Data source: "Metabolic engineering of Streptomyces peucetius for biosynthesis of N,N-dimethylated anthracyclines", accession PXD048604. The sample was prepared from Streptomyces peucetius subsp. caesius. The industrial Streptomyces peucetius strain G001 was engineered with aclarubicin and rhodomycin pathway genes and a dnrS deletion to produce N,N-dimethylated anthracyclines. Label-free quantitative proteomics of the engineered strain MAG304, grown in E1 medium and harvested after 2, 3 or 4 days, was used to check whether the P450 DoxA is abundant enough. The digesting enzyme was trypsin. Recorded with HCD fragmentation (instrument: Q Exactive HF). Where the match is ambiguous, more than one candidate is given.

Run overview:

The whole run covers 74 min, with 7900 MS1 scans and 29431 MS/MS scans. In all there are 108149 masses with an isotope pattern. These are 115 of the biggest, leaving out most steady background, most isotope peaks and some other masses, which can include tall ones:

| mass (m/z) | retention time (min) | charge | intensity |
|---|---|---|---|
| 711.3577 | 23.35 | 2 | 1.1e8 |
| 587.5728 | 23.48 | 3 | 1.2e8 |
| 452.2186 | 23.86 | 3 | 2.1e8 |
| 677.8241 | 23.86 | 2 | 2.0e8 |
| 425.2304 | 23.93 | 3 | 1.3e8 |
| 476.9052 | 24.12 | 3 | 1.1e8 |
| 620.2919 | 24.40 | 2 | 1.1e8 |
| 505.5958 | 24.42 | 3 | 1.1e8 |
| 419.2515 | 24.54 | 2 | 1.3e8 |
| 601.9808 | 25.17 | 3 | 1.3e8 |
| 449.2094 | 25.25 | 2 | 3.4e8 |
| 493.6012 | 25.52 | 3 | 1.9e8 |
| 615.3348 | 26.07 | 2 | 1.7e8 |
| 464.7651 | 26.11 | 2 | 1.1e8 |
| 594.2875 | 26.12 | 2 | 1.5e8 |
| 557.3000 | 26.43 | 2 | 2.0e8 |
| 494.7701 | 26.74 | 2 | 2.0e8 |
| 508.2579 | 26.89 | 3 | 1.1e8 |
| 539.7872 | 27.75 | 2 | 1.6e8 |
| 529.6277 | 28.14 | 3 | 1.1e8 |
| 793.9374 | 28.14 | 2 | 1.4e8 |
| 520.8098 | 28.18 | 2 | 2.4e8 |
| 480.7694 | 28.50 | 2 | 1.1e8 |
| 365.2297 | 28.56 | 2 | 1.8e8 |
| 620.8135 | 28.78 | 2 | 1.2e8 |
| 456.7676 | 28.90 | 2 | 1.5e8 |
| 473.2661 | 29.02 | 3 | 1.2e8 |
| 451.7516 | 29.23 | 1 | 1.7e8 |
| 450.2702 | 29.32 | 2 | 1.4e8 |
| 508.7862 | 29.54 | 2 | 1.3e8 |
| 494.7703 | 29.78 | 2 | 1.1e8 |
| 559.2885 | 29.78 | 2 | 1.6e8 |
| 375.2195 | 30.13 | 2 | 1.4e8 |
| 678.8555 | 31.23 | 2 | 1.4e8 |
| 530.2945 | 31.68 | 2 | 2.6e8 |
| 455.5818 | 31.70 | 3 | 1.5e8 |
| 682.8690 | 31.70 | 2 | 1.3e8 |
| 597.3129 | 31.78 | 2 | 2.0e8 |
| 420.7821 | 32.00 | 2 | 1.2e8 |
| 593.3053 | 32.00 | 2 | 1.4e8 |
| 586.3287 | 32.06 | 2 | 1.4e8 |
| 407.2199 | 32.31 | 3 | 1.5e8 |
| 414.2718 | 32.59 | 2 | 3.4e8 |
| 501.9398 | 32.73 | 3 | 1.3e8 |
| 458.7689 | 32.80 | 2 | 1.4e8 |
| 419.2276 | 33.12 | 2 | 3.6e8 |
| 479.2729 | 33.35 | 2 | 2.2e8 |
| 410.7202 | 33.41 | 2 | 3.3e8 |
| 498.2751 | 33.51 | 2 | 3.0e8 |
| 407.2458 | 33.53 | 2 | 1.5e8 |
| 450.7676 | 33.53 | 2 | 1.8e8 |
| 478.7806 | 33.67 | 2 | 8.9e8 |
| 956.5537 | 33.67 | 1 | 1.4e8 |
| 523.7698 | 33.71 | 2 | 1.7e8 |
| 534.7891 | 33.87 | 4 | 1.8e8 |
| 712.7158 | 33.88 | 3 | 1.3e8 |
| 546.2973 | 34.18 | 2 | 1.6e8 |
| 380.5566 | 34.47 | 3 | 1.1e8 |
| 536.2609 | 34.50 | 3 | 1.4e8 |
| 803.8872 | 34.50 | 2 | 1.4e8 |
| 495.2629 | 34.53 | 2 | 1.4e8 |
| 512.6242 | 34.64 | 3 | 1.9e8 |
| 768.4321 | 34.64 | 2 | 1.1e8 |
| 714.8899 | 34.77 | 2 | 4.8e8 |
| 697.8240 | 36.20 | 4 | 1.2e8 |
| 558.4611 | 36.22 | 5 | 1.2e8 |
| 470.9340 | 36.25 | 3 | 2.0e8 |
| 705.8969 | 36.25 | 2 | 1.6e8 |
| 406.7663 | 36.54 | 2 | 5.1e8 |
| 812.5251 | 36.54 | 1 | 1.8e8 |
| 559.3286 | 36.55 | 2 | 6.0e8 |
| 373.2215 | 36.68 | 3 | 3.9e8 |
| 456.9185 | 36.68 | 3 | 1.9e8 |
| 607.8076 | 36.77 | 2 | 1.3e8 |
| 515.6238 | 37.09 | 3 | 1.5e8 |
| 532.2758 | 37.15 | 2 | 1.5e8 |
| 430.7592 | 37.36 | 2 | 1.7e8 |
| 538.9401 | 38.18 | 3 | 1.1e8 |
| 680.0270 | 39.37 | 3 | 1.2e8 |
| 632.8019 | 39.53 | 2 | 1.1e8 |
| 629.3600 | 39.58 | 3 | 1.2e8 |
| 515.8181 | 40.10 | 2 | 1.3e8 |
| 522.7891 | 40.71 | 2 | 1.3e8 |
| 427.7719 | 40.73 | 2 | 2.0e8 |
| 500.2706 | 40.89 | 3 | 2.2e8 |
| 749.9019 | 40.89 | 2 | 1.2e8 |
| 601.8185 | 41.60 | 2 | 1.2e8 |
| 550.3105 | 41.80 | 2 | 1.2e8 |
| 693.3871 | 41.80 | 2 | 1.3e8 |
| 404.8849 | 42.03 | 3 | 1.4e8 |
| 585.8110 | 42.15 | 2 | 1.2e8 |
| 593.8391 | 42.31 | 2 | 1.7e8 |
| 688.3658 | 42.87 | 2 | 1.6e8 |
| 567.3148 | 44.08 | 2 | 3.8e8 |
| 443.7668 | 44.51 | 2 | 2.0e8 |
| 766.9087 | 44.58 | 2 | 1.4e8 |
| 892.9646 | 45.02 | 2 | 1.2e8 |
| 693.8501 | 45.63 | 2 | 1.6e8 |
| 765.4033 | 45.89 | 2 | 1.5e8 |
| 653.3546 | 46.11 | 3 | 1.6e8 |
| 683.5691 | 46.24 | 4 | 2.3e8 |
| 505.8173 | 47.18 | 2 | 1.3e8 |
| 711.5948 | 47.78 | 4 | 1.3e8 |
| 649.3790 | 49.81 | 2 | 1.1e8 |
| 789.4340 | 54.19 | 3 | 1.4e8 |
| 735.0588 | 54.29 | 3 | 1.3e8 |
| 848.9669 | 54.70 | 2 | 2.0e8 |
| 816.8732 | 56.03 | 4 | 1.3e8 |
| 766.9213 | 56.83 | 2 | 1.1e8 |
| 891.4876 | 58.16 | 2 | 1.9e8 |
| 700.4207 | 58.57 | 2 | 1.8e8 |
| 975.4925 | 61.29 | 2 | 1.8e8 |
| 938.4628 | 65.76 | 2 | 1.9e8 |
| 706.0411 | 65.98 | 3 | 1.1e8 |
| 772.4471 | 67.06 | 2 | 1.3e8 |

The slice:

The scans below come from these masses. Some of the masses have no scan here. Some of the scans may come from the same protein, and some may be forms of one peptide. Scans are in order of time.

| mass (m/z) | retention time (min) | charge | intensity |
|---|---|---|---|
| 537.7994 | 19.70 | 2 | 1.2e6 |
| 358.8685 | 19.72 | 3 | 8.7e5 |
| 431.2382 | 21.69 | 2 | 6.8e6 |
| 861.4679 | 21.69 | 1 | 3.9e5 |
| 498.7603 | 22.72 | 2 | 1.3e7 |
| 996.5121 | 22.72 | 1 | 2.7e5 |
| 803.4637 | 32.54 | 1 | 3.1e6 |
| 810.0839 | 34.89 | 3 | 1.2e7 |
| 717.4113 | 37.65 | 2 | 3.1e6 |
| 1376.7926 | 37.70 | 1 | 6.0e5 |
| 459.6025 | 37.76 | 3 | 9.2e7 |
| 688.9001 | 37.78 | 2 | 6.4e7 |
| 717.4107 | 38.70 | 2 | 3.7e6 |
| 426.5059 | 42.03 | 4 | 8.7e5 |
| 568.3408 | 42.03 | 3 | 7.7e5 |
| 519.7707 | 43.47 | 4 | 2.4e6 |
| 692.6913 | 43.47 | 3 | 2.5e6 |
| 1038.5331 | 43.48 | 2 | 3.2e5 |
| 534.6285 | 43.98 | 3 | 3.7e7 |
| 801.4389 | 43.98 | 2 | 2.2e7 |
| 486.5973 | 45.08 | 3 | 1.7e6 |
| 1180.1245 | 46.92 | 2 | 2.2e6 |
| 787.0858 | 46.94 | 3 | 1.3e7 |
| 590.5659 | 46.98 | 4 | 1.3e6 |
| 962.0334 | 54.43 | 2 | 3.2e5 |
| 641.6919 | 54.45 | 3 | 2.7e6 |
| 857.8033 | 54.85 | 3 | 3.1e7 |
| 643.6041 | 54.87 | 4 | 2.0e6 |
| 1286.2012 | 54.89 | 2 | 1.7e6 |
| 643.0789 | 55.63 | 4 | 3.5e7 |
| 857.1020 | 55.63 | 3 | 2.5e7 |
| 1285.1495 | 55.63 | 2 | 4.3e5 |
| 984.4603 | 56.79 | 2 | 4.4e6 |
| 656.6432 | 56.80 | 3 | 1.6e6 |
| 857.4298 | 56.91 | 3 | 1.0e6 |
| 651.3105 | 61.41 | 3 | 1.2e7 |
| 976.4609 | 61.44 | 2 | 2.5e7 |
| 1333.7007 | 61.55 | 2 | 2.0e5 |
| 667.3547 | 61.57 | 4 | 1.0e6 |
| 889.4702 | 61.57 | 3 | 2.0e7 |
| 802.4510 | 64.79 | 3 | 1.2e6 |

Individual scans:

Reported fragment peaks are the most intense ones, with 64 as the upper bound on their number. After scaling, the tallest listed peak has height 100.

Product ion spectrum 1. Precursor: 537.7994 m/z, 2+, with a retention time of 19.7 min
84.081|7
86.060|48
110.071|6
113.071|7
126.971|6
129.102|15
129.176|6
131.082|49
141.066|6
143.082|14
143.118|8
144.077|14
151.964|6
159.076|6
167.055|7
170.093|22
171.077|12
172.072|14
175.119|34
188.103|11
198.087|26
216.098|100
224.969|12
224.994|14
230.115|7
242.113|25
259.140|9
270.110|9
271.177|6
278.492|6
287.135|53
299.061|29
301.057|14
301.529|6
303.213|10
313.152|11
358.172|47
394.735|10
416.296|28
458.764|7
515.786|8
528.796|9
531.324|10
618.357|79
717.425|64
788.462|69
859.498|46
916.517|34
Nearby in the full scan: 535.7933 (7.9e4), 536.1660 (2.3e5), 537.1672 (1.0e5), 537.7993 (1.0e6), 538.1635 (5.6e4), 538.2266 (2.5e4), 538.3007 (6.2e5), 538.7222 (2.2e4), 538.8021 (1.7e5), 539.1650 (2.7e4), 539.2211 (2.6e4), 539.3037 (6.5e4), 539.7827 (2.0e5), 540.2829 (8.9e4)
Peak identities: 175.119 is y1 +R, 303.213 is y2 +K, 416.296 is y3 +I, 531.324 is y4 +D, 618.357 is y5 +S, 717.425 is y6 +V, 788.462 is y7 +A, 394.735 is y7++, 859.498 is y8 +A, 916.517 is y9 +G, 458.764 is y9++, 159.076 is b1 +(cam)-T, 216.098 is b2 +G, 287.135 is b3 +A, 358.172 is b4 +A, 198.087 is b2-H2O, 131.082 is a1, 188.103 is a2, 259.140 is a3, 528.796 is parent-H2O++, 143.082 is AA internal, 84.081 is immonium K-NH3
Best hit: (cam)-TGAAVSDIKR
Conf.: 90%

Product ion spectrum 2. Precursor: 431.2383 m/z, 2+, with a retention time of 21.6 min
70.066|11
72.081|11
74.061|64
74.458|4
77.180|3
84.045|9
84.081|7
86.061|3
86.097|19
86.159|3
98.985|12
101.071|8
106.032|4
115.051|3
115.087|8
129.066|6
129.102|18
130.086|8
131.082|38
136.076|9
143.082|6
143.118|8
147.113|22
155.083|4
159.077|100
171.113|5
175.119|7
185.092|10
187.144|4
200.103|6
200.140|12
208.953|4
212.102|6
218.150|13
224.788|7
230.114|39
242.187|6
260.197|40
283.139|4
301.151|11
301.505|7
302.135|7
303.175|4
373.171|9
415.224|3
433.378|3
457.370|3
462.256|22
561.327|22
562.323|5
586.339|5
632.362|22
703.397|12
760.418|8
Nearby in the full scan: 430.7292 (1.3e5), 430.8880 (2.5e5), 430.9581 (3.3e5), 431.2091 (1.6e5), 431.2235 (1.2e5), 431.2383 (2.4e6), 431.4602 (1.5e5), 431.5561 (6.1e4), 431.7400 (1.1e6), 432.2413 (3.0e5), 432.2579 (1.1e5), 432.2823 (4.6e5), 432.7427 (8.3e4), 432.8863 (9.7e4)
Peak identities: 147.113 is y1 +K, 260.197 is y2 +I, 462.256 is y4 +SD, 561.327 is y5 +V, 632.362 is y6 +A, 703.397 is y7 +A, 760.418 is y8 +G, 159.077 is b2 +TG, 230.114 is b3 +A, 301.151 is b4 +A, 129.102 is y1-H2O, 130.086 is y1-NH3, 242.187 is y2-H2O, 212.102 is b3-H2O, 283.139 is b4-H2O, 74.061 is a1, 131.082 is a2, 101.071 is GA-CO internal, 115.087 is AA-CO internal, 129.066 is GA internal, 143.082 is AA internal, 143.118 is AV-CO internal, 171.113 is AV internal, 200.103 is GAA internal, 302.135 is VSD internal, 373.171 is AVSD internal, 72.081 is immonium V, 84.081 is immonium K-NH3, 86.097 is immonium L/I
Best hit: TGAAVSDIK
Conf.: 99%

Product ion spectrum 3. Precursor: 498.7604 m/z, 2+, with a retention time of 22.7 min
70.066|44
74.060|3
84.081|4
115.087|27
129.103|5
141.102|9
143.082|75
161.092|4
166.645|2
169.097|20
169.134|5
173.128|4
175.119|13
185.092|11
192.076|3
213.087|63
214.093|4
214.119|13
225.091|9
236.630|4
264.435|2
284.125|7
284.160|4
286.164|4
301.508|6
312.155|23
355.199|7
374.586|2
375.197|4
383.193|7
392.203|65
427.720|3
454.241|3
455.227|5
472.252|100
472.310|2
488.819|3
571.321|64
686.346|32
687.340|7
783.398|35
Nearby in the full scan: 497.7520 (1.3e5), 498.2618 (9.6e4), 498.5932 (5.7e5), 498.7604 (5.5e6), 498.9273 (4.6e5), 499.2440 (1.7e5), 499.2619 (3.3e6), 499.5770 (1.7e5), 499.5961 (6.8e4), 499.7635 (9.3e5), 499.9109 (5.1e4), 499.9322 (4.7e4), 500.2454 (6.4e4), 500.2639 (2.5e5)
Peak identities: 175.119 is y1 +R, 375.197 is y3 +AE, 472.252 is y4 +P, 571.321 is y5 +V, 286.164 is y5++, 686.346 is y6 +D, 783.398 is y7 +P, 392.203 is y7++, 427.720 is y8++ +A, 143.082 is b2 +AA, 214.119 is b3 +A, 454.241 is y4-H2O, 455.227 is y4-NH3, 115.087 is a2, 141.102 is AP-CO internal, 169.097 is AP internal, 185.092 is PD-CO internal, 213.087 is PD internal, 284.125 is APD internal, 312.155 is PDV internal, 383.193 is APDV internal, 70.066 is immonium P
Best hit: AAAPDVPAER
Conf.: 99%

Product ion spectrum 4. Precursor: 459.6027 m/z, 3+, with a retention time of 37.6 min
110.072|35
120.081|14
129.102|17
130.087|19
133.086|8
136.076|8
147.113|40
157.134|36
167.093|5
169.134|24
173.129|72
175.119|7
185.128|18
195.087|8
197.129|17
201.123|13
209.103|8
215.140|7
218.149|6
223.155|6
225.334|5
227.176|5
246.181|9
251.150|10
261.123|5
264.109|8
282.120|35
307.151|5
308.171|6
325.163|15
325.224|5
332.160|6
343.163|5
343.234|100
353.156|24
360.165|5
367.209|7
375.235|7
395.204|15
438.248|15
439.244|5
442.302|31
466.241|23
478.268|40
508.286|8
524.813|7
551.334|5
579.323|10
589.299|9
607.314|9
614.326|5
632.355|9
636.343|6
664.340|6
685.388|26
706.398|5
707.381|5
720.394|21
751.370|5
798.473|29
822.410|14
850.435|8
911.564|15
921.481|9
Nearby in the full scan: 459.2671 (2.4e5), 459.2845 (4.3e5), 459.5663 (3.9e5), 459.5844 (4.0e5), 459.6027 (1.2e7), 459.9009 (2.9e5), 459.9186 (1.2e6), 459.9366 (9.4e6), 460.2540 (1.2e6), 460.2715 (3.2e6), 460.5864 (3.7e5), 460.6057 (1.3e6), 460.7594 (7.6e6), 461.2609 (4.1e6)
Peak identities: 147.113 is y1 +K, 246.181 is y2 +V, 343.234 is y3 +P, 442.302 is y4 +V, 685.388 is y7 +GAD, 798.473 is y8 +L, 911.564 is y9 +L, 524.813 is y10++ +H, 632.355 is y13++ +ASG, 185.128 is b2 +IA, 466.241 is b5 +SGH, 579.323 is b6 +L, 129.102 is y1-H2O, 130.087 is y1-NH3, 325.224 is y3-H2O, 157.134 is a2, 438.248 is a5, 551.334 is a6, 167.093 is GH-CO internal, 169.134 is VP-CO internal, 195.087 is GH internal, 197.129 is VP internal, 223.155 is HL-CO internal, 227.176 is LL internal, 251.150 is HL internal, 264.109 is SGH-H2O internal, 282.120 is SGH internal, 308.171 is GHL internal, 343.163 is GADV internal, 353.156 is ASGH internal, 395.204 is SGHL internal, 110.072 is immonium H
Best hit: IASGHLLGADVPVK
Conf.: 99%

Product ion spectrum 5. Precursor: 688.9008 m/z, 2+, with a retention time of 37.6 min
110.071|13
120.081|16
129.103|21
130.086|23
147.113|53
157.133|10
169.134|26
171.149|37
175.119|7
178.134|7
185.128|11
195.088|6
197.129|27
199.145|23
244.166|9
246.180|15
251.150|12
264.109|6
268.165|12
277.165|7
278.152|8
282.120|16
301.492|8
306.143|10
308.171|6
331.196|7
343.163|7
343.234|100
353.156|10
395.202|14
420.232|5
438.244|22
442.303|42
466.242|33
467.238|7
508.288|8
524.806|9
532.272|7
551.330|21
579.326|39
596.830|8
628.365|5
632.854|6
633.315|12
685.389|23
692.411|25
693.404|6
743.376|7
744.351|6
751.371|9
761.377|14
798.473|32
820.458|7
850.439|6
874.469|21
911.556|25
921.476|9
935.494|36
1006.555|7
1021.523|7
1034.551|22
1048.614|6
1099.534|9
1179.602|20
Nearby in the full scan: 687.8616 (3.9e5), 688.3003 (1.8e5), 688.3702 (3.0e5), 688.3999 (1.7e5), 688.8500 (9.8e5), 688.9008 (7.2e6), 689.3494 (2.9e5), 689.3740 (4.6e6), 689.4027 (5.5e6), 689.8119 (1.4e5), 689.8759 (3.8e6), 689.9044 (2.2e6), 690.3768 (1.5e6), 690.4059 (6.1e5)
Same neutral mass as scan 4, in a different charge state and at about the same time. Recurring here: scan 4's y1, y2, y3, y4, y7, y8, y9 and y10++.
Peak identities: 147.113 is y1 +K, 246.180 is y2 +V, 343.234 is y3 +P, 442.303 is y4 +V, 628.365 is y6 +AD, 685.389 is y7 +G, 798.473 is y8 +L, 911.556 is y9 +L, 1048.614 is y10 +H, 524.806 is y10++, 596.830 is y12++ +SG, 185.128 is b2 +IA, 466.242 is b5 +SGH, 579.326 is b6 +L, 692.411 is b7 +L, 820.458 is b9 +GA, 935.494 is b10 +D, 1034.551 is b11 +V, 129.103 is y1-H2O, 130.086 is y1-NH3, 157.133 is a2, 244.166 is a3, 438.244 is a5, 551.330 is a6, 169.134 is VP-CO internal, 195.088 is GH internal, 197.129 is VP internal, 251.150 is HL internal, 264.109 is SGH-H2O internal, 282.120 is SGH internal, 308.171 is GHL internal, 343.163 is GADV internal, 353.156 is ASGH internal, 395.202 is SGHL internal, 110.071 is immonium H
Best hit: IASGHLLGADVPVK
Conf.: 99%
Further peaks fit a co-eluting peptide: VVSAFLQTSNSPK (2+), giving 199.145 is b2, 331.196 is y3, 532.272 is y5, 633.315 is y6, 761.377 is y7, 1179.602 is y11

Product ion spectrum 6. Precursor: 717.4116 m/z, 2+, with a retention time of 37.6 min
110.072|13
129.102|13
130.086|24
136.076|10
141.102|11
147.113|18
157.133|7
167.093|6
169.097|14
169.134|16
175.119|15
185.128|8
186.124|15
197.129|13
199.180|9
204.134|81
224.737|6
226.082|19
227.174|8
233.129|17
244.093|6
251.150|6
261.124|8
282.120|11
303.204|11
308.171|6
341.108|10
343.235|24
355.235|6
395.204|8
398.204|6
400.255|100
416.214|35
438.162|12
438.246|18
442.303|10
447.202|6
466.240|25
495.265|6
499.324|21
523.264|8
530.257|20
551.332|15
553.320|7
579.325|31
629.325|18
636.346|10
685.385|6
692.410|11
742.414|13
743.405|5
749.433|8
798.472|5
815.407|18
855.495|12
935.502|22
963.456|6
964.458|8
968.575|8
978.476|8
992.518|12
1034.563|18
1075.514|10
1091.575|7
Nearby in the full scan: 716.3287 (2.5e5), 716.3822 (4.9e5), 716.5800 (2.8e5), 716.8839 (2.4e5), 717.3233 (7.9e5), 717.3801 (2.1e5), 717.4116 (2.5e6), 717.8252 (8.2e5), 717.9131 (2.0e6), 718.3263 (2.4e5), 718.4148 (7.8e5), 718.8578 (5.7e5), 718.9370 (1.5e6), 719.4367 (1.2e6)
Compared with scan 5, this peptide measures about 57.02 Da heavier. Recurring here: scan 5's b2, b5, b6, b7, b10 and b11. Shifted by that mass: scan 5's y1 to 204.134, y2 to 303.204, y3 to 400.255, y4 to 499.324, y6 to 685.385.
Peak identities: 204.134 is y1 +K(cam), 303.204 is y2 +V, 400.255 is y3 +P, 499.324 is y4 +V, 685.385 is y6 +AD, 742.414 is y7 +G, 855.495 is y8 +L, 968.575 is y9 +L, 553.320 is y10++ +H, 185.128 is b2 +IA, 466.240 is b5 +SGH, 579.325 is b6 +L, 692.410 is b7 +L, 749.433 is b8 +G, 935.502 is b10 +AD, 1034.563 is b11 +V, 186.124 is y1-H2O, 157.133 is a2, 438.246 is a5, 551.332 is a6, 169.134 is VP-CO internal, 197.129 is VP internal, 199.180 is LL-CO internal, 227.174 is LL internal, 244.093 is GAD internal, 251.150 is HL internal, 282.120 is SGH internal, 308.171 is GHL internal, 355.235 is LLGA internal, 395.204 is SGHL internal, 110.072 is immonium H
Best hit: IASGHLLGADVPVK(cam)
Conf.: 55%

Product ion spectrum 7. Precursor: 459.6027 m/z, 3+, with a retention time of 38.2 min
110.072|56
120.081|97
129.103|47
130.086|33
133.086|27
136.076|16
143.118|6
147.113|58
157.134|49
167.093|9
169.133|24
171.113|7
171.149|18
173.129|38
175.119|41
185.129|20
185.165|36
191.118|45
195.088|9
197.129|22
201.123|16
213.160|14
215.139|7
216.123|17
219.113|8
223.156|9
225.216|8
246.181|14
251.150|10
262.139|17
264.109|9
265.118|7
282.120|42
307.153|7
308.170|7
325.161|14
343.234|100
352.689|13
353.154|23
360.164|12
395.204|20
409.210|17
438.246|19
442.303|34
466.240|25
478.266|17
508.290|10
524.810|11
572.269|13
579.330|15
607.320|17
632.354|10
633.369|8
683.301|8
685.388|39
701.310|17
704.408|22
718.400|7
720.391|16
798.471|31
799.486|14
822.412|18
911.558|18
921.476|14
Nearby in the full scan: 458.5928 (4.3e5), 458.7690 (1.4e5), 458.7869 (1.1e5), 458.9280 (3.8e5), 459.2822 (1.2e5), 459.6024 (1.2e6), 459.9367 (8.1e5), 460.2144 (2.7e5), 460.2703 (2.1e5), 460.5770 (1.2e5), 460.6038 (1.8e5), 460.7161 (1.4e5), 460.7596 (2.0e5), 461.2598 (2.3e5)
The same precursor as scan 4. The peaks in common include that scan's y2, y3, y4, y7, y8, y9, y10++ and y13++.
Peak identities: 147.113 is y1 +K, 246.181 is y2 +V, 343.234 is y3 +P, 442.303 is y4 +V, 685.388 is y7 +GAD, 798.471 is y8 +L, 911.558 is y9 +L, 524.810 is y10++ +H, 632.354 is y13++ +ASG, 185.129 is b2 +IA, 466.240 is b5 +SGH, 579.330 is b6 +L, 129.103 is y1-H2O, 130.086 is y1-NH3, 157.134 is a2, 438.246 is a5, 264.109 is SGH-H2O internal, 282.120 is SGH internal, 308.170 is GHL internal, 353.154 is ASGH internal, 395.204 is SGHL internal, 110.072 is immonium H
Best hit: IASGHLLGADVPVK
Conf.: 99%

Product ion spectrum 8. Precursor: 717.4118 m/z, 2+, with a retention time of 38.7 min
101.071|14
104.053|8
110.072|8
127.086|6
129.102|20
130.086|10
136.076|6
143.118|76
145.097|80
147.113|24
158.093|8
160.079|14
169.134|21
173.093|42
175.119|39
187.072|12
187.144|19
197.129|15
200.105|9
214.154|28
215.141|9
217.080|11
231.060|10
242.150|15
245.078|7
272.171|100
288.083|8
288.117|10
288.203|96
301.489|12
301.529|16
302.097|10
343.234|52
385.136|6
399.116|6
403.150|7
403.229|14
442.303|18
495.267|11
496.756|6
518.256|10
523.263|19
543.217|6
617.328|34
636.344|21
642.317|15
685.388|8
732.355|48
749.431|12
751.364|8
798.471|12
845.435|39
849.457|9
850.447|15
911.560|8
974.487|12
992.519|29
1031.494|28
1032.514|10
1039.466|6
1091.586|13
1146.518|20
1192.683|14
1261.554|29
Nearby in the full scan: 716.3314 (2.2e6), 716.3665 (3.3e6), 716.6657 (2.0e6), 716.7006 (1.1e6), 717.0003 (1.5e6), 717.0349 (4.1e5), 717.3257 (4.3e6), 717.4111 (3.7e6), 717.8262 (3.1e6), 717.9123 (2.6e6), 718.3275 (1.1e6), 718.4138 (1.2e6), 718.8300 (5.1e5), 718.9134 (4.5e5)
Relative to scan 5, the neutral mass is about 57.02 Da heavier. Recurring here: scan 5's y1, y3, y4, y7, y8 and y9. Moved by the same mass: scan 5's b2 to 242.150, b5 to 523.263, b6 to 636.344, b7 to 749.431, b10 to 992.519.
Peak identities: 147.113 is y1 +K, 343.234 is y3 +PV, 442.303 is y4 +V, 685.388 is y7 +GAD, 798.471 is y8 +L, 911.560 is y9 +L, 242.150 is b2 +(cam)-IA, 523.263 is b5 +SGH, 636.344 is b6 +L, 749.431 is b7 +L, 992.519 is b10 +GAD, 496.756 is b10++, 1091.586 is b11 +V, 129.102 is y1-H2O, 130.086 is y1-NH3, 143.118 is a1, 214.154 is a2, 495.267 is a5, 110.072 is immonium H
Best hit: (cam)-IASGHLLGADVPVK
Conf.: 60%

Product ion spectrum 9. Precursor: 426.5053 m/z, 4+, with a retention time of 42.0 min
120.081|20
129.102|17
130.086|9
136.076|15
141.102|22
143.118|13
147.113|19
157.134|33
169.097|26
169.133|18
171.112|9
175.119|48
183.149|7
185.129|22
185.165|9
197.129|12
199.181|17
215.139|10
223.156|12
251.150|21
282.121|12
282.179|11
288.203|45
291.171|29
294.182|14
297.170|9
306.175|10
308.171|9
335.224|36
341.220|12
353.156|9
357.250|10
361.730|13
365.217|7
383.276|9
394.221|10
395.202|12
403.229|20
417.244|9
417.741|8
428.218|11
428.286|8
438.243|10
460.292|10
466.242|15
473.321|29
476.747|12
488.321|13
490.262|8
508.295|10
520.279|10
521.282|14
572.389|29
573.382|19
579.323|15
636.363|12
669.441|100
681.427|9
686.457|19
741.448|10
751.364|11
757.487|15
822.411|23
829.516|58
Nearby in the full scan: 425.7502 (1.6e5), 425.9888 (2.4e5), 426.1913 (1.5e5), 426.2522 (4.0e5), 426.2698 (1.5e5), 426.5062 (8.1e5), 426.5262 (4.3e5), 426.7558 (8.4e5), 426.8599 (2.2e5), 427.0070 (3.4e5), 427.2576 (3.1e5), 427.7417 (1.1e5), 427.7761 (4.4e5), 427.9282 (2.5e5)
Relative to scan 5, this peptide measures about 326.21 Da heavier. Recurring here: that scan's b2, b5 and b6. Moved by the same mass: that scan's y1 to 473.321 (y3 here), y2 to 572.389 (y4 here), y3 to 669.441 (y5 here).
Peak identities: 175.119 is y1 +R, 288.203 is y2 +L, 473.321 is y3 +K(cam), 572.389 is y4 +V, 669.441 is y5 +P, 335.224 is y5++, 185.129 is b2 +IA, 466.242 is b5 +SGH, 579.323 is b6 +L, 157.134 is a2, 438.243 is a5, 282.121 is SGH internal, 308.171 is GHL internal, 353.156 is ASGH internal, 395.202 is SGHL internal
Best hit: IASGHLLGADVPVK(cam)LR
Conf.: 90%

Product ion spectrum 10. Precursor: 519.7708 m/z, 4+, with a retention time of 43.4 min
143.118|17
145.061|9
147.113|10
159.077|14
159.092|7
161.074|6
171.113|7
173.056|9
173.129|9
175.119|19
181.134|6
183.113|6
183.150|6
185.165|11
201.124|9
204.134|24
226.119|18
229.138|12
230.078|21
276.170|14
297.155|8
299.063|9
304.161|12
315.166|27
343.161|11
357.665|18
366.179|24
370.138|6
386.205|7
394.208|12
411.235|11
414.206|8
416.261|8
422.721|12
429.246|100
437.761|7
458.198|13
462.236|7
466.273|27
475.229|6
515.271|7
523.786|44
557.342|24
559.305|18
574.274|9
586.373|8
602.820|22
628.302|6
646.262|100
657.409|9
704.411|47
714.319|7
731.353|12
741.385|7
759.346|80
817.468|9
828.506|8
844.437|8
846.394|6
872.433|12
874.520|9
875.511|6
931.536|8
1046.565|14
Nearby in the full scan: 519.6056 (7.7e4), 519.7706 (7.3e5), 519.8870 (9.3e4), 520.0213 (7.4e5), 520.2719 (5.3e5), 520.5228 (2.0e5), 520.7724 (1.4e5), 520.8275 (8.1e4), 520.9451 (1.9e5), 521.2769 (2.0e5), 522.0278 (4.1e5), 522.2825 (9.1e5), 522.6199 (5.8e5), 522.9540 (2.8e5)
Peak identities: 147.113 is y1 +K, 204.134 is y2 +G, 429.246 is y4 +PQ, 557.342 is y5 +K, 704.411 is y6 +F, 874.520 is y8 +GI, 437.761 is y8++, 931.536 is y9 +G, 466.273 is y9++, 1046.565 is y10 +N(deam), 523.786 is y10++, 559.305 is y11++ +A, 602.820 is y12++ +S, 646.262 is b6, 759.346 is b7 +L, 872.433 is b8 +L, 315.166 is y3-NH3, 411.235 is y4-H2O, 161.074 is a2, 731.353 is a7, 844.437 is a8, 515.271 is parent-H2O++++, 143.118 is GI-CO internal, 145.061 is GD-CO internal, 159.077 is SA internal, 171.113 is GI internal, 173.056 is GD internal, 173.129 is LS-CO internal, 183.113 is LS-H2O internal, 201.124 is LS internal, 226.119 is PQ internal, 230.078 is N(deam)GG internal, 276.170 is FK internal, 343.161 is N(deam)GGI internal, 458.198 is ERGD internal
Best hit: GMERGDLLSAN(deam)GGIFKPQGK
Conf.: 99%

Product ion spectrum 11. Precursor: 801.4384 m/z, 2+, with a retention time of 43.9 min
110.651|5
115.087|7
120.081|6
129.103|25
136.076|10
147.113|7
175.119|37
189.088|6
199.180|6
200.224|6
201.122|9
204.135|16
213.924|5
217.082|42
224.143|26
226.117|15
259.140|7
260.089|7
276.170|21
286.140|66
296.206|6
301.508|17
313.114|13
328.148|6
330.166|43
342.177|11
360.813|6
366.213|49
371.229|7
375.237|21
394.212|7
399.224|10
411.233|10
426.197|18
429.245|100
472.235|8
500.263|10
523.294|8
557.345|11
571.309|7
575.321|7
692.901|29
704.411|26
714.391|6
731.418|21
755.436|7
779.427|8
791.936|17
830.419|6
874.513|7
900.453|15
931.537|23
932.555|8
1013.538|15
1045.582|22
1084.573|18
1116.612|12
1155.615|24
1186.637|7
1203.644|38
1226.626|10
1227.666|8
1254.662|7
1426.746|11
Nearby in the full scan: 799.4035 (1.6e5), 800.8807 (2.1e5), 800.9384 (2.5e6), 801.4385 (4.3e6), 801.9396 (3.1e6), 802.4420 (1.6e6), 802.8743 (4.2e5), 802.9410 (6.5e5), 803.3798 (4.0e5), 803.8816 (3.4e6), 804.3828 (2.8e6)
Relative to scan 10, this peptide measures about 474.19 Da lighter. Recurring here: that scan's y1, y2, y4, y5, y6, y8 and y9.
Peak identities: 147.113 is y1 +K, 204.135 is y2 +G, 429.245 is y4 +PQ, 557.345 is y5 +K, 704.411 is y6 +F, 874.513 is y8 +GI, 931.537 is y9 +G, 1045.582 is y10 +N, 523.294 is y10++, 1116.612 is y11 +A, 1203.644 is y12 +S, 286.140 is b3 +GDL, 399.224 is b4 +L, 129.103 is y1-H2O, 411.233 is y4-H2O, 1155.615 is b12-H2O, 371.229 is a4, 342.177 is NGGI internal, 120.081 is immonium F
Best hit: GDLLSANGGIFKPQGK
Conf.: 99%
Further peaks fit a co-eluting peptide: SELVAALADRAEVTR (2+), giving 175.119 is y1, 217.082 is b2, 330.166 is b3, 375.237 is y3, 571.309 is b6, 731.418 is y6, 1426.746 is b14

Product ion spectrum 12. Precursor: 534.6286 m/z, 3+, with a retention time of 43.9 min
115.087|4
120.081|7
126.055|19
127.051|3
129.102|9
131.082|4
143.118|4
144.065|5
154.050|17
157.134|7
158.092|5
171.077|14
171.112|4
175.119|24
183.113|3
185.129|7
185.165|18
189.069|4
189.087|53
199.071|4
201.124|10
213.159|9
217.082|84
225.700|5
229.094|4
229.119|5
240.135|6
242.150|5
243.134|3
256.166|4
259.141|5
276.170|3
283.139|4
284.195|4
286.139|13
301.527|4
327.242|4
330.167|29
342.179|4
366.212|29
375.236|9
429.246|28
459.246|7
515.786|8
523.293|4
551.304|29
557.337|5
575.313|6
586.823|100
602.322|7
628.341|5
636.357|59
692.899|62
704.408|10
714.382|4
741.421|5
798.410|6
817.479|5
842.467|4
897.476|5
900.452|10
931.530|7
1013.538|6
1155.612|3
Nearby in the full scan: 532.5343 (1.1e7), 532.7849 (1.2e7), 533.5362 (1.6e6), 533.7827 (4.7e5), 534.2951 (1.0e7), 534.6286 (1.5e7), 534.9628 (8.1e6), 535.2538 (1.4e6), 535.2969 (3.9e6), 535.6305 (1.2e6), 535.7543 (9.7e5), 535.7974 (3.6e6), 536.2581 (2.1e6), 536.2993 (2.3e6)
The same neutral mass as scan 11, at another charge and at about the same time. Shared peaks include that scan's b3, y4, y5, y6, y9 and y10++.
Peak identities: 429.246 is y4, 557.337 is y5 +K, 704.408 is y6 +F, 817.479 is y7 +I, 931.530 is y9 +GG, 523.293 is y10++ +N, 602.322 is y12++ +SA, 286.139 is b3 +GDL, 129.102 is y1-H2O, 1155.612 is b12-H2O, 120.081 is immonium F
Best hit: GDLLSANGGIFKPQGK
Conf.: 90%
Runners-up: SELVAALADRAEVTR as its M+1 isotope [5%]

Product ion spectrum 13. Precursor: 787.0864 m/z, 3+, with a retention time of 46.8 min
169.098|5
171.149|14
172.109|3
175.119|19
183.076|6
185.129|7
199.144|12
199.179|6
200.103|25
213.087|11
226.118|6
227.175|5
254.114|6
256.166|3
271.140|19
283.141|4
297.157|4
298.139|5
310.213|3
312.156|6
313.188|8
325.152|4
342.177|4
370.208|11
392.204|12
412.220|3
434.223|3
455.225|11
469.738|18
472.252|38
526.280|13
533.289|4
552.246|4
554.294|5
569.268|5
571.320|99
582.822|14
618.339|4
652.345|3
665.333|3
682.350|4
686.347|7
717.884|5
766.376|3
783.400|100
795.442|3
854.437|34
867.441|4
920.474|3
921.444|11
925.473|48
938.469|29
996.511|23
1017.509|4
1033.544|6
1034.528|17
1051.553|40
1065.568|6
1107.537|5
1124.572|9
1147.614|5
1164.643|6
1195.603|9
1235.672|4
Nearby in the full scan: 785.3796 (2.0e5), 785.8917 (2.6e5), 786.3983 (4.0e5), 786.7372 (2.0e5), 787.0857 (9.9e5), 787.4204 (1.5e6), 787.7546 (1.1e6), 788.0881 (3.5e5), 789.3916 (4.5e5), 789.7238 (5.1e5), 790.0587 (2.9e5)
Against scan 3, the neutral mass is about 1362.73 Da heavier. Recurring here: that scan's y1, y4, y5, y6, y7 and y7++.
Peak identities: 175.119 is y1 +R, 472.252 is y4 +PAE, 571.320 is y5 +V, 686.347 is y6 +D, 783.400 is y7 +P, 392.204 is y7++, 854.437 is y8 +A, 925.473 is y9 +A, 996.511 is y10 +A, 1124.572 is y11 +Q, 1195.603 is y12 +A, 199.144 is b2 +VV, 256.166 is b3 +G, 370.208 is b4 +N, 652.345 is b7 +PAN, 867.441 is b9 +TN, 938.469 is b10 +A, 1051.553 is b11 +L, 1164.643 is b12 +I, 1235.672 is b13 +A, 455.225 is y4-NH3, 554.294 is y5-NH3, 766.376 is y7-NH3, 1107.537 is y11-NH3, 921.444 is b10-NH3, 1033.544 is b11-H2O, 1034.528 is b11-NH3, 1147.614 is b12-NH3, 171.149 is a2, 169.098 is PA internal, 172.109 is AQ-CO internal, 185.129 is AL internal, 199.179 is LI-CO internal, 200.103 is AQ internal, 213.087 is PD internal, 227.175 is LI internal, 271.140 is VGN internal, 283.141 is NPA internal, 298.139 is PAE internal, 312.156 is PDV internal, 313.188 is IAQ internal, 342.177 is AQAA internal, 569.268 is PANTNA internal
Best hit: VVGNPANTNALIAQAAAPDVPAER
Conf.: 99%

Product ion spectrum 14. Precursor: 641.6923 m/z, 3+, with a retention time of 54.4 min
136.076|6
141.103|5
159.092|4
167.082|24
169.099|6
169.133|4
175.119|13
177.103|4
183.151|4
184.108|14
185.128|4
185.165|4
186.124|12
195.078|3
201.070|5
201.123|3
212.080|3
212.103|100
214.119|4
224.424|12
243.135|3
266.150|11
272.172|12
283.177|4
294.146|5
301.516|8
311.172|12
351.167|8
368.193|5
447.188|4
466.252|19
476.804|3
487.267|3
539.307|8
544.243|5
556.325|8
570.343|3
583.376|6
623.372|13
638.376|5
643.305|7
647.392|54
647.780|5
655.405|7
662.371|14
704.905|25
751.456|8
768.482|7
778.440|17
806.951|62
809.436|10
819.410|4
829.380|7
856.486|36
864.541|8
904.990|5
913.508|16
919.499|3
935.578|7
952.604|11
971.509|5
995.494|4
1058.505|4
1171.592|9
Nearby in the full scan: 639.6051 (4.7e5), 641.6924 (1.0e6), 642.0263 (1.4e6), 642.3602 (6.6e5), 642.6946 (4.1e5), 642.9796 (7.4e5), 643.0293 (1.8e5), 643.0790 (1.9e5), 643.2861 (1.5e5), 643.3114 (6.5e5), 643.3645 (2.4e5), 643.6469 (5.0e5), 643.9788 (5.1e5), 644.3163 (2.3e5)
Peak identities: 175.119 is y1 +R, 272.172 is y2 +P, 655.405 is y6, 768.482 is y7 +L, 952.604 is y9 +AL, 476.804 is y9++, 647.392 is y13++, 704.905 is y14++ +D, 778.440 is y15++ +F, 806.951 is y16++ +G, 856.486 is y17++ +V, 913.508 is y18++ +N, 212.103 is b2 +PN, 311.172 is b3 +V, 368.193 is b4 +G, 539.307 is y5-NH3, 638.376 is y6-NH3, 751.456 is y7-NH3, 864.541 is y8-NH3, 935.578 is y9-NH3, 904.990 is y18-NH3++, 195.078 is b2-NH3, 294.146 is b3-NH3, 351.167 is b4-NH3, 184.108 is a2, 283.177 is a3, 185.128 is AL internal, 186.124 is NV-CO internal, 214.119 is NV internal
Best hit: PNVGFDGANVALLVGARPR
Conf.: 99%

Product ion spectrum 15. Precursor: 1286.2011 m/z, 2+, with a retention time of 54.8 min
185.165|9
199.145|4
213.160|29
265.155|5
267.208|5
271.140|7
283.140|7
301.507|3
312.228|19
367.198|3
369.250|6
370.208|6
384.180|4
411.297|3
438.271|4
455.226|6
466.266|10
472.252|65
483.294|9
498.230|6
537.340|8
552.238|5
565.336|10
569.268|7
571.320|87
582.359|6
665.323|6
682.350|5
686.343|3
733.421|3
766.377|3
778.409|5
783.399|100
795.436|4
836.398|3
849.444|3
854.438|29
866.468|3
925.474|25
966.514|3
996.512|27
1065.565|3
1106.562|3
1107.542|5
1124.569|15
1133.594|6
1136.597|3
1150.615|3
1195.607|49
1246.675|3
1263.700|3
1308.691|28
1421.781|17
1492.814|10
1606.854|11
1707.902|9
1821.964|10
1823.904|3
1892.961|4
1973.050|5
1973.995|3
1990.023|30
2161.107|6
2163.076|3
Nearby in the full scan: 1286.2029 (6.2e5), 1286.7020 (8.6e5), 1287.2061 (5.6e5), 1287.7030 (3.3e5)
Compared with scan 13, this peptide measures about 212.15 Da heavier. Recurring here: that scan's y5, y6, y7, y8, y9, y10, y11 and y12. Moved by the same mass: scan 13's b2 to 411.297 (b4 here), b4 to 582.359 (b6 here), b10 to 1150.615 (b12 here), b11 to 1263.700 (b13 here).
Peak identities: 472.252 is y4, 571.320 is y5 +V, 686.343 is y6 +D, 783.399 is y7 +P, 854.438 is y8 +A, 925.474 is y9 +A, 996.512 is y10 +A, 1124.569 is y11 +Q, 1195.607 is y12 +A, 1308.691 is y13 +I, 1421.781 is y14 +L, 1492.814 is y15 +A, 1606.854 is y16 +N, 1707.902 is y17 +T, 1990.023 is y20 +PAN, 2161.107 is y22 +GN, 213.160 is b2 +VL, 312.228 is b3 +V, 411.297 is b4 +V, 582.359 is b6 +GN, 1150.615 is b12, 1263.700 is b13 +L, 455.226 is y4-NH3, 766.377 is y7-NH3, 1106.562 is y11-H2O, 1107.542 is y11-NH3, 565.336 is b6-NH3, 733.421 is b8-NH3, 1133.594 is b12-NH3, 1246.675 is b13-NH3, 185.165 is a2, 199.145 is VV internal, 271.140 is VGN internal, 283.140 is NPA internal, 369.250 is LVVG internal, 370.208 is VVGN internal, 498.230 is PANTN internal, 569.268 is PANTNA internal
Best hit: VLVVGNPANTNALIAQAAAPDVPAER
Conf.: 99%

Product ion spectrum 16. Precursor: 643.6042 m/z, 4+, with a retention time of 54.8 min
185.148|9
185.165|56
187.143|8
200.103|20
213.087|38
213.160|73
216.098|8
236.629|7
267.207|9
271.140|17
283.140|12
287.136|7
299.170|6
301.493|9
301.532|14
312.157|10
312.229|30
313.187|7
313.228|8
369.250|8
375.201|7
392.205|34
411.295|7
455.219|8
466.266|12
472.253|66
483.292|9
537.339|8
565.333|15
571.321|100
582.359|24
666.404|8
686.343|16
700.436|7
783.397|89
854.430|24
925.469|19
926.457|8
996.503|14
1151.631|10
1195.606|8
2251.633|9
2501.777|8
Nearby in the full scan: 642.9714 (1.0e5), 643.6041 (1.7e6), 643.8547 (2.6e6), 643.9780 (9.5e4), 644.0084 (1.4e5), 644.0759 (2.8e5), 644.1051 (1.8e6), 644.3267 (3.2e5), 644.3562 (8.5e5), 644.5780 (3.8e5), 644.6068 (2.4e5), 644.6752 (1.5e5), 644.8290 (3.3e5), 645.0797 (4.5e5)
Same neutral mass as scan 15, in a different charge state and at about the same time. The peaks in common include scan 15's y4, y5, y6, y7, y8, y9, y10 and y12.
Peak identities: 375.201 is y3 +AER, 472.253 is y4 +P, 236.629 is y4++, 571.321 is y5 +V, 686.343 is y6 +D, 783.397 is y7 +P, 392.205 is y7++, 854.430 is y8 +A, 925.469 is y9 +A, 996.503 is y10 +A, 1195.606 is y12 +AQ, 213.160 is b2 +VL, 312.229 is b3 +V, 411.295 is b4 +V, 582.359 is b6 +GN, 287.136 is y2-NH3, 455.219 is y4-NH3, 565.333 is b6-NH3, 185.165 is a2, 200.103 is AQ internal, 213.087 is PD internal, 216.098 is NT internal, 271.140 is VGN internal, 283.140 is NPA internal, 299.170 is NAL internal, 312.157 is PDV internal, 313.187 is IAQ internal, 369.250 is LVVG internal
Best hit: VLVVGNPANTNALIAQAAAPDVPAER
Conf.: 99%

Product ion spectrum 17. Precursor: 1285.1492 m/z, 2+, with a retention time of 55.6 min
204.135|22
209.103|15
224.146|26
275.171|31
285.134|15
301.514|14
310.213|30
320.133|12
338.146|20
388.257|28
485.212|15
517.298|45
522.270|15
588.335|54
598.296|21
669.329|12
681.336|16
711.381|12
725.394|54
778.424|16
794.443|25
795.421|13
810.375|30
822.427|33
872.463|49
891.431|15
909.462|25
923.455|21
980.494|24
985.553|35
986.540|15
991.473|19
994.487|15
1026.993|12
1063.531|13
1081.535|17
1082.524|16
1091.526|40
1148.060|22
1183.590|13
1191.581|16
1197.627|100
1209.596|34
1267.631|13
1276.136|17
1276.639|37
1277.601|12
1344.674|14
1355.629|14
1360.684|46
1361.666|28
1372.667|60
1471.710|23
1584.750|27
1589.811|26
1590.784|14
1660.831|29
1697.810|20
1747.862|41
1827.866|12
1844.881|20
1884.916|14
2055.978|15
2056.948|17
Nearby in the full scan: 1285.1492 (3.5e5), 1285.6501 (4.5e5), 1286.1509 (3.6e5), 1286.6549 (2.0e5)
Peak identities: 204.135 is y2 +GK, 275.171 is y3 +A, 388.257 is y4 +I, 517.298 is y5 +E, 588.335 is y6 +A, 725.394 is y7 +H, 872.463 is y8 +F, 985.553 is y9 +I, 1197.627 is y11 +PD, 1360.684 is y12 +Y, 1589.811 is y14 +TQ, 1660.831 is y15 +A, 1747.862 is y16 +S, 1884.916 is y17 +H, 2055.978 is y19 +GN, 822.427 is b7, 909.462 is b8 +S, 980.494 is b9 +A, 1081.535 is b10 +T, 1209.596 is b11 +Q, 1372.667 is b12 +Y, 1584.750 is b14 +PD, 1697.810 is b15 +I, 1844.881 is b16 +F, 991.473 is b17++ +H, 1026.993 is b18++ +A, 1091.526 is b19++ +E, 1148.060 is b20++ +I, 1183.590 is b21++ +A, 1471.710 is y13-NH3, 310.213 is b3-H2O, 891.431 is b8-H2O, 1063.531 is b10-H2O, 1191.581 is b11-H2O, 1355.629 is b12-NH3, 1827.866 is b16-NH3, 1082.524 is b19-H2O++, 1344.674 is a12, 1276.136 is parent-H2O++, 1276.639 is parent-NH3++, 209.103 is HA internal, 285.134 is FH internal, 320.133 is HAE-H2O internal, 338.146 is HAE internal, 485.212 is FHAE internal, 681.336 is PDIFHA internal
Best hit: LTIWGNHSATQYPDIFHAEIAGK
Conf.: 99%

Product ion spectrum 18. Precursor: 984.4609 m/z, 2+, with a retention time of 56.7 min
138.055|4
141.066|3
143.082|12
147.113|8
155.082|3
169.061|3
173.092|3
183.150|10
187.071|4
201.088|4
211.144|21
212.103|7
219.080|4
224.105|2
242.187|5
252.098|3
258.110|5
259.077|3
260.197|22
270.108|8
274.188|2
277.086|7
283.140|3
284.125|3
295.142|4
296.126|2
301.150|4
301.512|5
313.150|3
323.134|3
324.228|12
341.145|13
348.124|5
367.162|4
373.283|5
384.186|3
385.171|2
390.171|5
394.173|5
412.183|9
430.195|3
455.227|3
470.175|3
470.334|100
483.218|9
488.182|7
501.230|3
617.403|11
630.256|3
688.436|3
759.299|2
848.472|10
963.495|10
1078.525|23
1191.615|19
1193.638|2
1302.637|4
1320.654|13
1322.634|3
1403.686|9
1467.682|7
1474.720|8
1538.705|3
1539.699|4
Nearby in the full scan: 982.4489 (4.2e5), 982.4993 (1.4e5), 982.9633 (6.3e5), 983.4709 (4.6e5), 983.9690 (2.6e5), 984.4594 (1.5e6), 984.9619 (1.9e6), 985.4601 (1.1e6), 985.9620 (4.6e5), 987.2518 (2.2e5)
Peak identities: 147.113 is y1 +K, 260.197 is y2 +L, 373.283 is y3 +L, 470.334 is y4 +P, 617.403 is y5 +F, 688.436 is y6 +A, 848.472 is y7 +C(cam), 963.495 is y8 +D, 1078.525 is y9 +D, 1191.615 is y10 +L, 1320.654 is y11 +E, 1467.682 is y12 +M(ox), 1538.705 is y13 +A, 143.082 is b2 +AA, 430.195 is b5 +EGT, 501.230 is b6 +A, 242.187 is y2-H2O, 1302.637 is y11-H2O, 1403.686 is y12-CH4SO, 1474.720 is y13-CH4SO, 412.183 is b5-H2O, 483.218 is b6-H2O, 630.256 is b7-H2O, 759.299 is b8-H2O, 155.082 is TA-H2O internal, 169.061 is EG-H2O internal, 173.092 is TA internal, 183.150 is PL-CO internal, 187.071 is EG internal, 201.088 is AE internal, 211.144 is PL internal, 219.080 is AM(ox) internal, 258.110 is AEG internal, 259.077 is M(ox)E-H2O internal, 277.086 is M(ox)E internal, 324.228 is PLL internal, 348.124 is AM(ox)E internal, 390.171 is M(ox)EL internal, 1539.699 is y13 isotope
Best hit: AAEGTAM(ox)ELDDC(cam)AFPLLK
Conf.: 99%

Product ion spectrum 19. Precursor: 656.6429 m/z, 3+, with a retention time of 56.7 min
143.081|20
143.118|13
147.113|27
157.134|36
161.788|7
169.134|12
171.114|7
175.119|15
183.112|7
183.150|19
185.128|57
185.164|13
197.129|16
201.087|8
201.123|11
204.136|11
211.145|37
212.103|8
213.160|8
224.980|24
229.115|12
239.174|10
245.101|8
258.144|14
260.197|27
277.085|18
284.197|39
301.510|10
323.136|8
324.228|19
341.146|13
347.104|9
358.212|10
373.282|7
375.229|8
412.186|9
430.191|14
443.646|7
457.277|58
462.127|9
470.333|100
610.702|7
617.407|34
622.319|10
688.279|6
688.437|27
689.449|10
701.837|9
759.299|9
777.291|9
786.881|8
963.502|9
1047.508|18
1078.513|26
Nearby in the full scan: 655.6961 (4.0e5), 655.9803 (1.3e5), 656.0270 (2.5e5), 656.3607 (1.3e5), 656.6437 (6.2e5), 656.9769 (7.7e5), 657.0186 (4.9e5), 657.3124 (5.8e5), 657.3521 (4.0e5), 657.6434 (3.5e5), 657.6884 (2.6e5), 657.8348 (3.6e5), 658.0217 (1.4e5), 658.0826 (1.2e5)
The same neutral mass as scan 18, at another charge and at about the same time. The peaks in common include scan 18's y1, y2, y3, y4, y5, y6, y8 and y9.
Peak identities: 147.113 is y1 +K, 260.197 is y2 +L, 373.282 is y3 +L, 470.333 is y4 +P, 617.407 is y5 +F, 688.437 is y6 +A, 963.502 is y8 +DC(cam), 1078.513 is y9 +D, 143.081 is b2 +AA, 430.191 is b5 +EGT, 412.186 is b5-H2O, 759.299 is b8-H2O, 324.228 is PLL internal, 347.104 is DC(cam)A internal, 358.212 is FPL internal, 462.127 is DDC(cam)A internal
Best hit: AAEGTAM(ox)ELDDC(cam)AFPLLK
Conf.: 99%

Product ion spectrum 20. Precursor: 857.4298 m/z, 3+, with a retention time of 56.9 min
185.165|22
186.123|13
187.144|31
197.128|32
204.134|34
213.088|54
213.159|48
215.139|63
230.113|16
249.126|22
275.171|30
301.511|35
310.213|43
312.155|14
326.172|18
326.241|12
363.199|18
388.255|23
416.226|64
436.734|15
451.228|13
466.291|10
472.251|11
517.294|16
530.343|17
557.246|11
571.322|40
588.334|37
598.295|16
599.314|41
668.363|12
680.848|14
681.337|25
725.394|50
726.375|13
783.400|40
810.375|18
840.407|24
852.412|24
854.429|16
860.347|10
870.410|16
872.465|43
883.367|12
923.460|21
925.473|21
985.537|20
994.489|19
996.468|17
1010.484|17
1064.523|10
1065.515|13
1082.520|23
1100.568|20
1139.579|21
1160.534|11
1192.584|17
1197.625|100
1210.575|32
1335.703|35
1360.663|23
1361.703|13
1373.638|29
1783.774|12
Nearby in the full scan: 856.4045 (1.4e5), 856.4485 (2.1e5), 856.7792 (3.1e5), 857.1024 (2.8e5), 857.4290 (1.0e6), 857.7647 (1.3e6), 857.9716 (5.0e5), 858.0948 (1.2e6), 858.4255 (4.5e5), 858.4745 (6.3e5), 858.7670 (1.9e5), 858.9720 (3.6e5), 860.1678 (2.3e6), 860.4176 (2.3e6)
Compared with scan 17, this peptide measures about 0.98 Da heavier. Shared peaks include scan 17's y3, y4, y5, y6, y7, y8, y9 and y11. Shifted by that mass: scan 17's b10 to 1082.520, b11 to 1210.575, b12 to 1373.638.
Peak identities: 204.134 is y2 +GK, 275.171 is y3 +A, 388.255 is y4 +I, 517.294 is y5 +E, 588.334 is y6 +A, 725.394 is y7 +H, 363.199 is y7++, 872.465 is y8 +F, 436.734 is y8++, 985.537 is y9 +I, 1100.568 is y10 +D, 1197.625 is y11 +P, 599.314 is y11++, 680.848 is y12++ +Y, 215.139 is b2 +LT, 571.322 is b5 +IWG, 1082.520 is b10, 1210.575 is b11 +Q, 1373.638 is b12 +Y, 186.123 is y2-H2O, 197.128 is b2-H2O, 310.213 is b3-H2O, 1064.523 is b10-H2O, 1192.584 is b11-H2O, 187.144 is a2, 213.088 is PD internal, 230.113 is TQ internal, 326.172 is PDI internal, 451.228 is HAEI internal, 681.337 is PDIFHA internal
Best hit: LTIWGN(deam)HSATQYPDIFHAEIAGK
Conf.: 90%

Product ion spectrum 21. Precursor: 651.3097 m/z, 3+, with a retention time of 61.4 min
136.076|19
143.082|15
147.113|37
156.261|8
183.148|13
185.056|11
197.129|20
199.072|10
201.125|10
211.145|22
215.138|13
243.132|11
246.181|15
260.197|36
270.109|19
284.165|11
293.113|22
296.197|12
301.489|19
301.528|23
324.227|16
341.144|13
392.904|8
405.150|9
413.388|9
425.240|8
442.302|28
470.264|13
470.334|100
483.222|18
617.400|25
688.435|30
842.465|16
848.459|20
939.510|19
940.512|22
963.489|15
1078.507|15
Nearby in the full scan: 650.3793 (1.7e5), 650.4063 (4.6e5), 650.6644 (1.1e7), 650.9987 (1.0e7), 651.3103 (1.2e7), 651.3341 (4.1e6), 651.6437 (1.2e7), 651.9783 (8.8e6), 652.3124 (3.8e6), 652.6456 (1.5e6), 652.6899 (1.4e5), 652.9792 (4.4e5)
Against scan 19, this peptide measures about 16.00 Da lighter. Recurring here: that scan's b2, y1, y2, y4, y5, y6, y8 and y9.
Peak identities: 147.113 is y1 +K, 260.197 is y2 +L, 470.334 is y4 +PL, 617.400 is y5 +F, 688.435 is y6 +A, 848.459 is y7 +C(cam), 963.489 is y8 +D, 1078.507 is y9 +D, 143.082 is b2 +AA, 483.222 is b6-H2O, 183.148 is PL-CO internal, 211.145 is PL internal, 215.138 is EL-CO internal, 243.132 is EL internal, 324.227 is PLL internal
Best hit: AAEGTAMELDDC(cam)AFPLLK
Conf.: 99%

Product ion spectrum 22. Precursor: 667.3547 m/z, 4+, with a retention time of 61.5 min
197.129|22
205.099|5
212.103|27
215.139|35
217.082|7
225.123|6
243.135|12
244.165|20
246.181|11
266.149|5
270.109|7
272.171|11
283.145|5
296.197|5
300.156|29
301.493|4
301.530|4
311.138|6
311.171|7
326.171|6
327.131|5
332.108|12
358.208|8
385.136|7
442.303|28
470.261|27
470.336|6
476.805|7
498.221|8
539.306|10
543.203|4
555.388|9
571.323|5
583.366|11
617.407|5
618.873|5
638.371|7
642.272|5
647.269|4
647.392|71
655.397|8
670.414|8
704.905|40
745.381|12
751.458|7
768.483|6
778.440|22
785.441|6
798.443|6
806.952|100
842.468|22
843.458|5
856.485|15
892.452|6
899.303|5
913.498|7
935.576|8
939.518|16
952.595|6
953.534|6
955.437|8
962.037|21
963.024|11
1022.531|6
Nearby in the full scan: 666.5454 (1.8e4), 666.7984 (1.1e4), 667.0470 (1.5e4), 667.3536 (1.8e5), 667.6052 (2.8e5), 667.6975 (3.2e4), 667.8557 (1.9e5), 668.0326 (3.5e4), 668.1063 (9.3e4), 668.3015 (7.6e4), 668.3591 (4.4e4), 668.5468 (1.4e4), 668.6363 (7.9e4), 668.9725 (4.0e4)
Against scan 14, this peptide measures about 743.33 Da heavier. Shared peaks include scan 14's y9, y9++, y13++, y14++, y15++, y16++, y17++ and y18++. Shifted by that mass: scan 14's b2 to 955.437 (b9 here).
Peak identities: 272.171 is y2 +PR, 655.397 is y6, 768.483 is y7 +L, 952.595 is y9 +AL, 476.805 is y9++, 583.366 is y11++ +NV, 618.873 is y12++ +A, 647.392 is y13++ +G, 704.905 is y14++ +D, 778.440 is y15++ +F, 806.952 is y16++ +G, 856.485 is y17++ +V, 571.323 is y17+++, 913.498 is y18++ +N, 962.037 is y19++ +P, 300.156 is b3 +GIE, 955.437 is b9, 539.306 is y5-NH3, 638.371 is y6-NH3, 751.458 is y7-NH3, 935.576 is y9-NH3, 798.443 is y16-NH3++, 953.534 is y19-NH3++, 197.129 is IT-H2O internal, 205.099 is GF internal, 212.103 is PN internal, 215.139 is IT internal, 217.082 is TD internal, 225.123 is IE-H2O internal, 243.135 is IE internal, 311.171 is PNV internal, 327.131 is DPN internal, 332.108 is TDD internal
Best hit: GIEITDDPNVGFDGANVALLVGARPR
Conf.: 99%

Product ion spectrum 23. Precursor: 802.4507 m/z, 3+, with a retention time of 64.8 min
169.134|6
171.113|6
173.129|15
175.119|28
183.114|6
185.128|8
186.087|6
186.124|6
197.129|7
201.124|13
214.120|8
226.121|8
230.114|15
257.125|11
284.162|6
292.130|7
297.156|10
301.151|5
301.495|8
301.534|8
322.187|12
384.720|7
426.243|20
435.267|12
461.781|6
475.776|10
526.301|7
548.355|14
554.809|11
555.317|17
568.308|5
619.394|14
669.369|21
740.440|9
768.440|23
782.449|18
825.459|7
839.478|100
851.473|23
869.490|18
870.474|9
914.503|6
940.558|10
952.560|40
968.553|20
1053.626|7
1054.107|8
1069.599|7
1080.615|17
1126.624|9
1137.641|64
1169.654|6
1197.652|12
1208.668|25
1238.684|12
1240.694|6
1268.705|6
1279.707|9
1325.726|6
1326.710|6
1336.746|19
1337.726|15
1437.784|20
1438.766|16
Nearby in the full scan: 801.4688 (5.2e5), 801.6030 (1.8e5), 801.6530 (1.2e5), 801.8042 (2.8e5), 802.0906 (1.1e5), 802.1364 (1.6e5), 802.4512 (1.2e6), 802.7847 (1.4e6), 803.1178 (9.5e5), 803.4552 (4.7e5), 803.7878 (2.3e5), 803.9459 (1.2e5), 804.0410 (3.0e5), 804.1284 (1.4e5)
Peak identities: 175.119 is y1 +R, 322.187 is y2 +F, 435.267 is y3 +L, 548.355 is y4 +L, 619.394 is y5 +A, 782.449 is y6 +Y, 839.478 is y7 +G, 952.560 is y8 +I, 1080.615 is y9 +Q, 1137.641 is y10 +G, 1208.668 is y11 +A, 1279.707 is y12 +A, 1336.746 is y13 +G, 1437.784 is y14 +T, 555.317 is b5, 669.369 is b6 +N, 768.440 is b7 +V, 384.720 is b7++, 869.490 is b8 +T, 968.553 is b9 +V, 1069.599 is b10 +T, 1126.624 is b11 +G, 1197.652 is b12 +A, 1268.705 is b13 +A, 1325.726 is b14 +G, 851.473 is b8-H2O, 426.243 is b8-H2O++, 475.776 is b9-H2O++, 526.301 is b10-H2O++, 554.809 is b11-H2O++, 740.440 is a7, 940.558 is a9, 1240.694 is a13, 169.134 is PV-CO internal, 171.113 is IG internal, 173.129 is VT-CO internal, 183.114 is VT-H2O internal, 185.128 is AL internal, 186.087 is GQ internal, 186.124 is VN-CO internal, 197.129 is PV internal, 201.124 is VT internal, 214.120 is VN internal, 230.114 is TGA internal, 257.125 is AGQ internal, 292.130 is GYA internal, 301.151 is TGAA internal
Best hit: TRTPVNVTVTGAAGQIGYALLFR
Conf.: 99%

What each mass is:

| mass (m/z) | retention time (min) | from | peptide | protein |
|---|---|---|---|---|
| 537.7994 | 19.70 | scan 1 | (cam)-TGAAVSDIKR | mdh |
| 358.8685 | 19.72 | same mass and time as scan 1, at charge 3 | (cam)-TGAAVSDIKR | mdh |
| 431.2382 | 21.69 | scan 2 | TGAAVSDIK | mdh |
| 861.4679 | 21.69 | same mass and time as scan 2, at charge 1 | TGAAVSDIK | mdh |
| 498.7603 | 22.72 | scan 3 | AAAPDVPAER | mdh |
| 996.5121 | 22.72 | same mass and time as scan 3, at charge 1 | AAAPDVPAER | mdh |
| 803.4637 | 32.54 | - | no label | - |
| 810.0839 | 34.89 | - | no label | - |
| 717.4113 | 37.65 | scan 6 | IASGHLLGADVPVK(cam) (uncertain) | mdh, if the peptide is right |
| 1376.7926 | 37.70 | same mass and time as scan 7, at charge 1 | IASGHLLGADVPVK | mdh |
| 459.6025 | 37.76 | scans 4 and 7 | IASGHLLGADVPVK | mdh |
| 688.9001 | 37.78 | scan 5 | IASGHLLGADVPVK | mdh |
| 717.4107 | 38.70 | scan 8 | (cam)-IASGHLLGADVPVK (uncertain) | mdh, if the peptide is right |
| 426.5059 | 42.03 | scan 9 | IASGHLLGADVPVK(cam)LR | mdh |
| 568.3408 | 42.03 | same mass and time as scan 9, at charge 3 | IASGHLLGADVPVK(cam)LR | mdh |
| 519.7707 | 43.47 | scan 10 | GMERGDLLSAN(deam)GGIFKPQGK | mdh |
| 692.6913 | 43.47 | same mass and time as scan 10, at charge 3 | GMERGDLLSAN(deam)GGIFKPQGK | mdh |
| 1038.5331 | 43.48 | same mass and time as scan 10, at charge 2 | GMERGDLLSAN(deam)GGIFKPQGK | mdh |
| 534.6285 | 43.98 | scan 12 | GDLLSANGGIFKPQGK | mdh |
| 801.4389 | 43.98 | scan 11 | GDLLSANGGIFKPQGK | mdh |
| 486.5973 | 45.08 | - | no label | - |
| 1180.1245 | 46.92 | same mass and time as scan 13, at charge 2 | VVGNPANTNALIAQAAAPDVPAER | mdh |
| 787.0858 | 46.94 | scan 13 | VVGNPANTNALIAQAAAPDVPAER | mdh |
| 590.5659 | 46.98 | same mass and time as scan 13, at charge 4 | VVGNPANTNALIAQAAAPDVPAER | mdh |
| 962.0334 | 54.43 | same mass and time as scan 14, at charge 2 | PNVGFDGANVALLVGARPR | mdh |
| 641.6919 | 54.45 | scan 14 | PNVGFDGANVALLVGARPR | mdh |
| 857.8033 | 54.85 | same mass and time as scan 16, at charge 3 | VLVVGNPANTNALIAQAAAPDVPAER | mdh |
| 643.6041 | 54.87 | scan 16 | VLVVGNPANTNALIAQAAAPDVPAER | mdh |
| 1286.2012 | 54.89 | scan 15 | VLVVGNPANTNALIAQAAAPDVPAER | mdh |
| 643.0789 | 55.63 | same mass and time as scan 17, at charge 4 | LTIWGNHSATQYPDIFHAEIAGK | mdh |
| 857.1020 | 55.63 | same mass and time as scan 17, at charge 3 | LTIWGNHSATQYPDIFHAEIAGK | mdh |
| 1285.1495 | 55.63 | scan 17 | LTIWGNHSATQYPDIFHAEIAGK | mdh |
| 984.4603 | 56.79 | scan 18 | AAEGTAM(ox)ELDDC(cam)AFPLLK | mdh |
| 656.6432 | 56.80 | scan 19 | AAEGTAM(ox)ELDDC(cam)AFPLLK | mdh |
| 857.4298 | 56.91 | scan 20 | LTIWGN(deam)HSATQYPDIFHAEIAGK | mdh |
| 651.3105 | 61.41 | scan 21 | AAEGTAMELDDC(cam)AFPLLK | mdh |
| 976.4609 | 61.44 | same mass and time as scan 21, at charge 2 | AAEGTAMELDDC(cam)AFPLLK | mdh |
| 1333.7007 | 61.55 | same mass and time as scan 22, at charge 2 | GIEITDDPNVGFDGANVALLVGARPR | mdh |
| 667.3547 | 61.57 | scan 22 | GIEITDDPNVGFDGANVALLVGARPR | mdh |
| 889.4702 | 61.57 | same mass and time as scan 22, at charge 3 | GIEITDDPNVGFDGANVALLVGARPR | mdh |
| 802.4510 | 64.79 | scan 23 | TRTPVNVTVTGAAGQIGYALLFR | mdh |

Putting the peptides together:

- Scans 1, 2, 3, 4, 5, 7, 9, 10, 11, 12, 13, 14, 15, 16, 17, 18, 19, 20, 21, 22 and 23: 14 peptides of Malate dehydrogenase (mdh, A0ABY6IAB7). These scans cover residues 2-40, 50-93, 96-115, 127-152 and 172-204 of its 329 residues. Scans 6 and 8 may belong here too.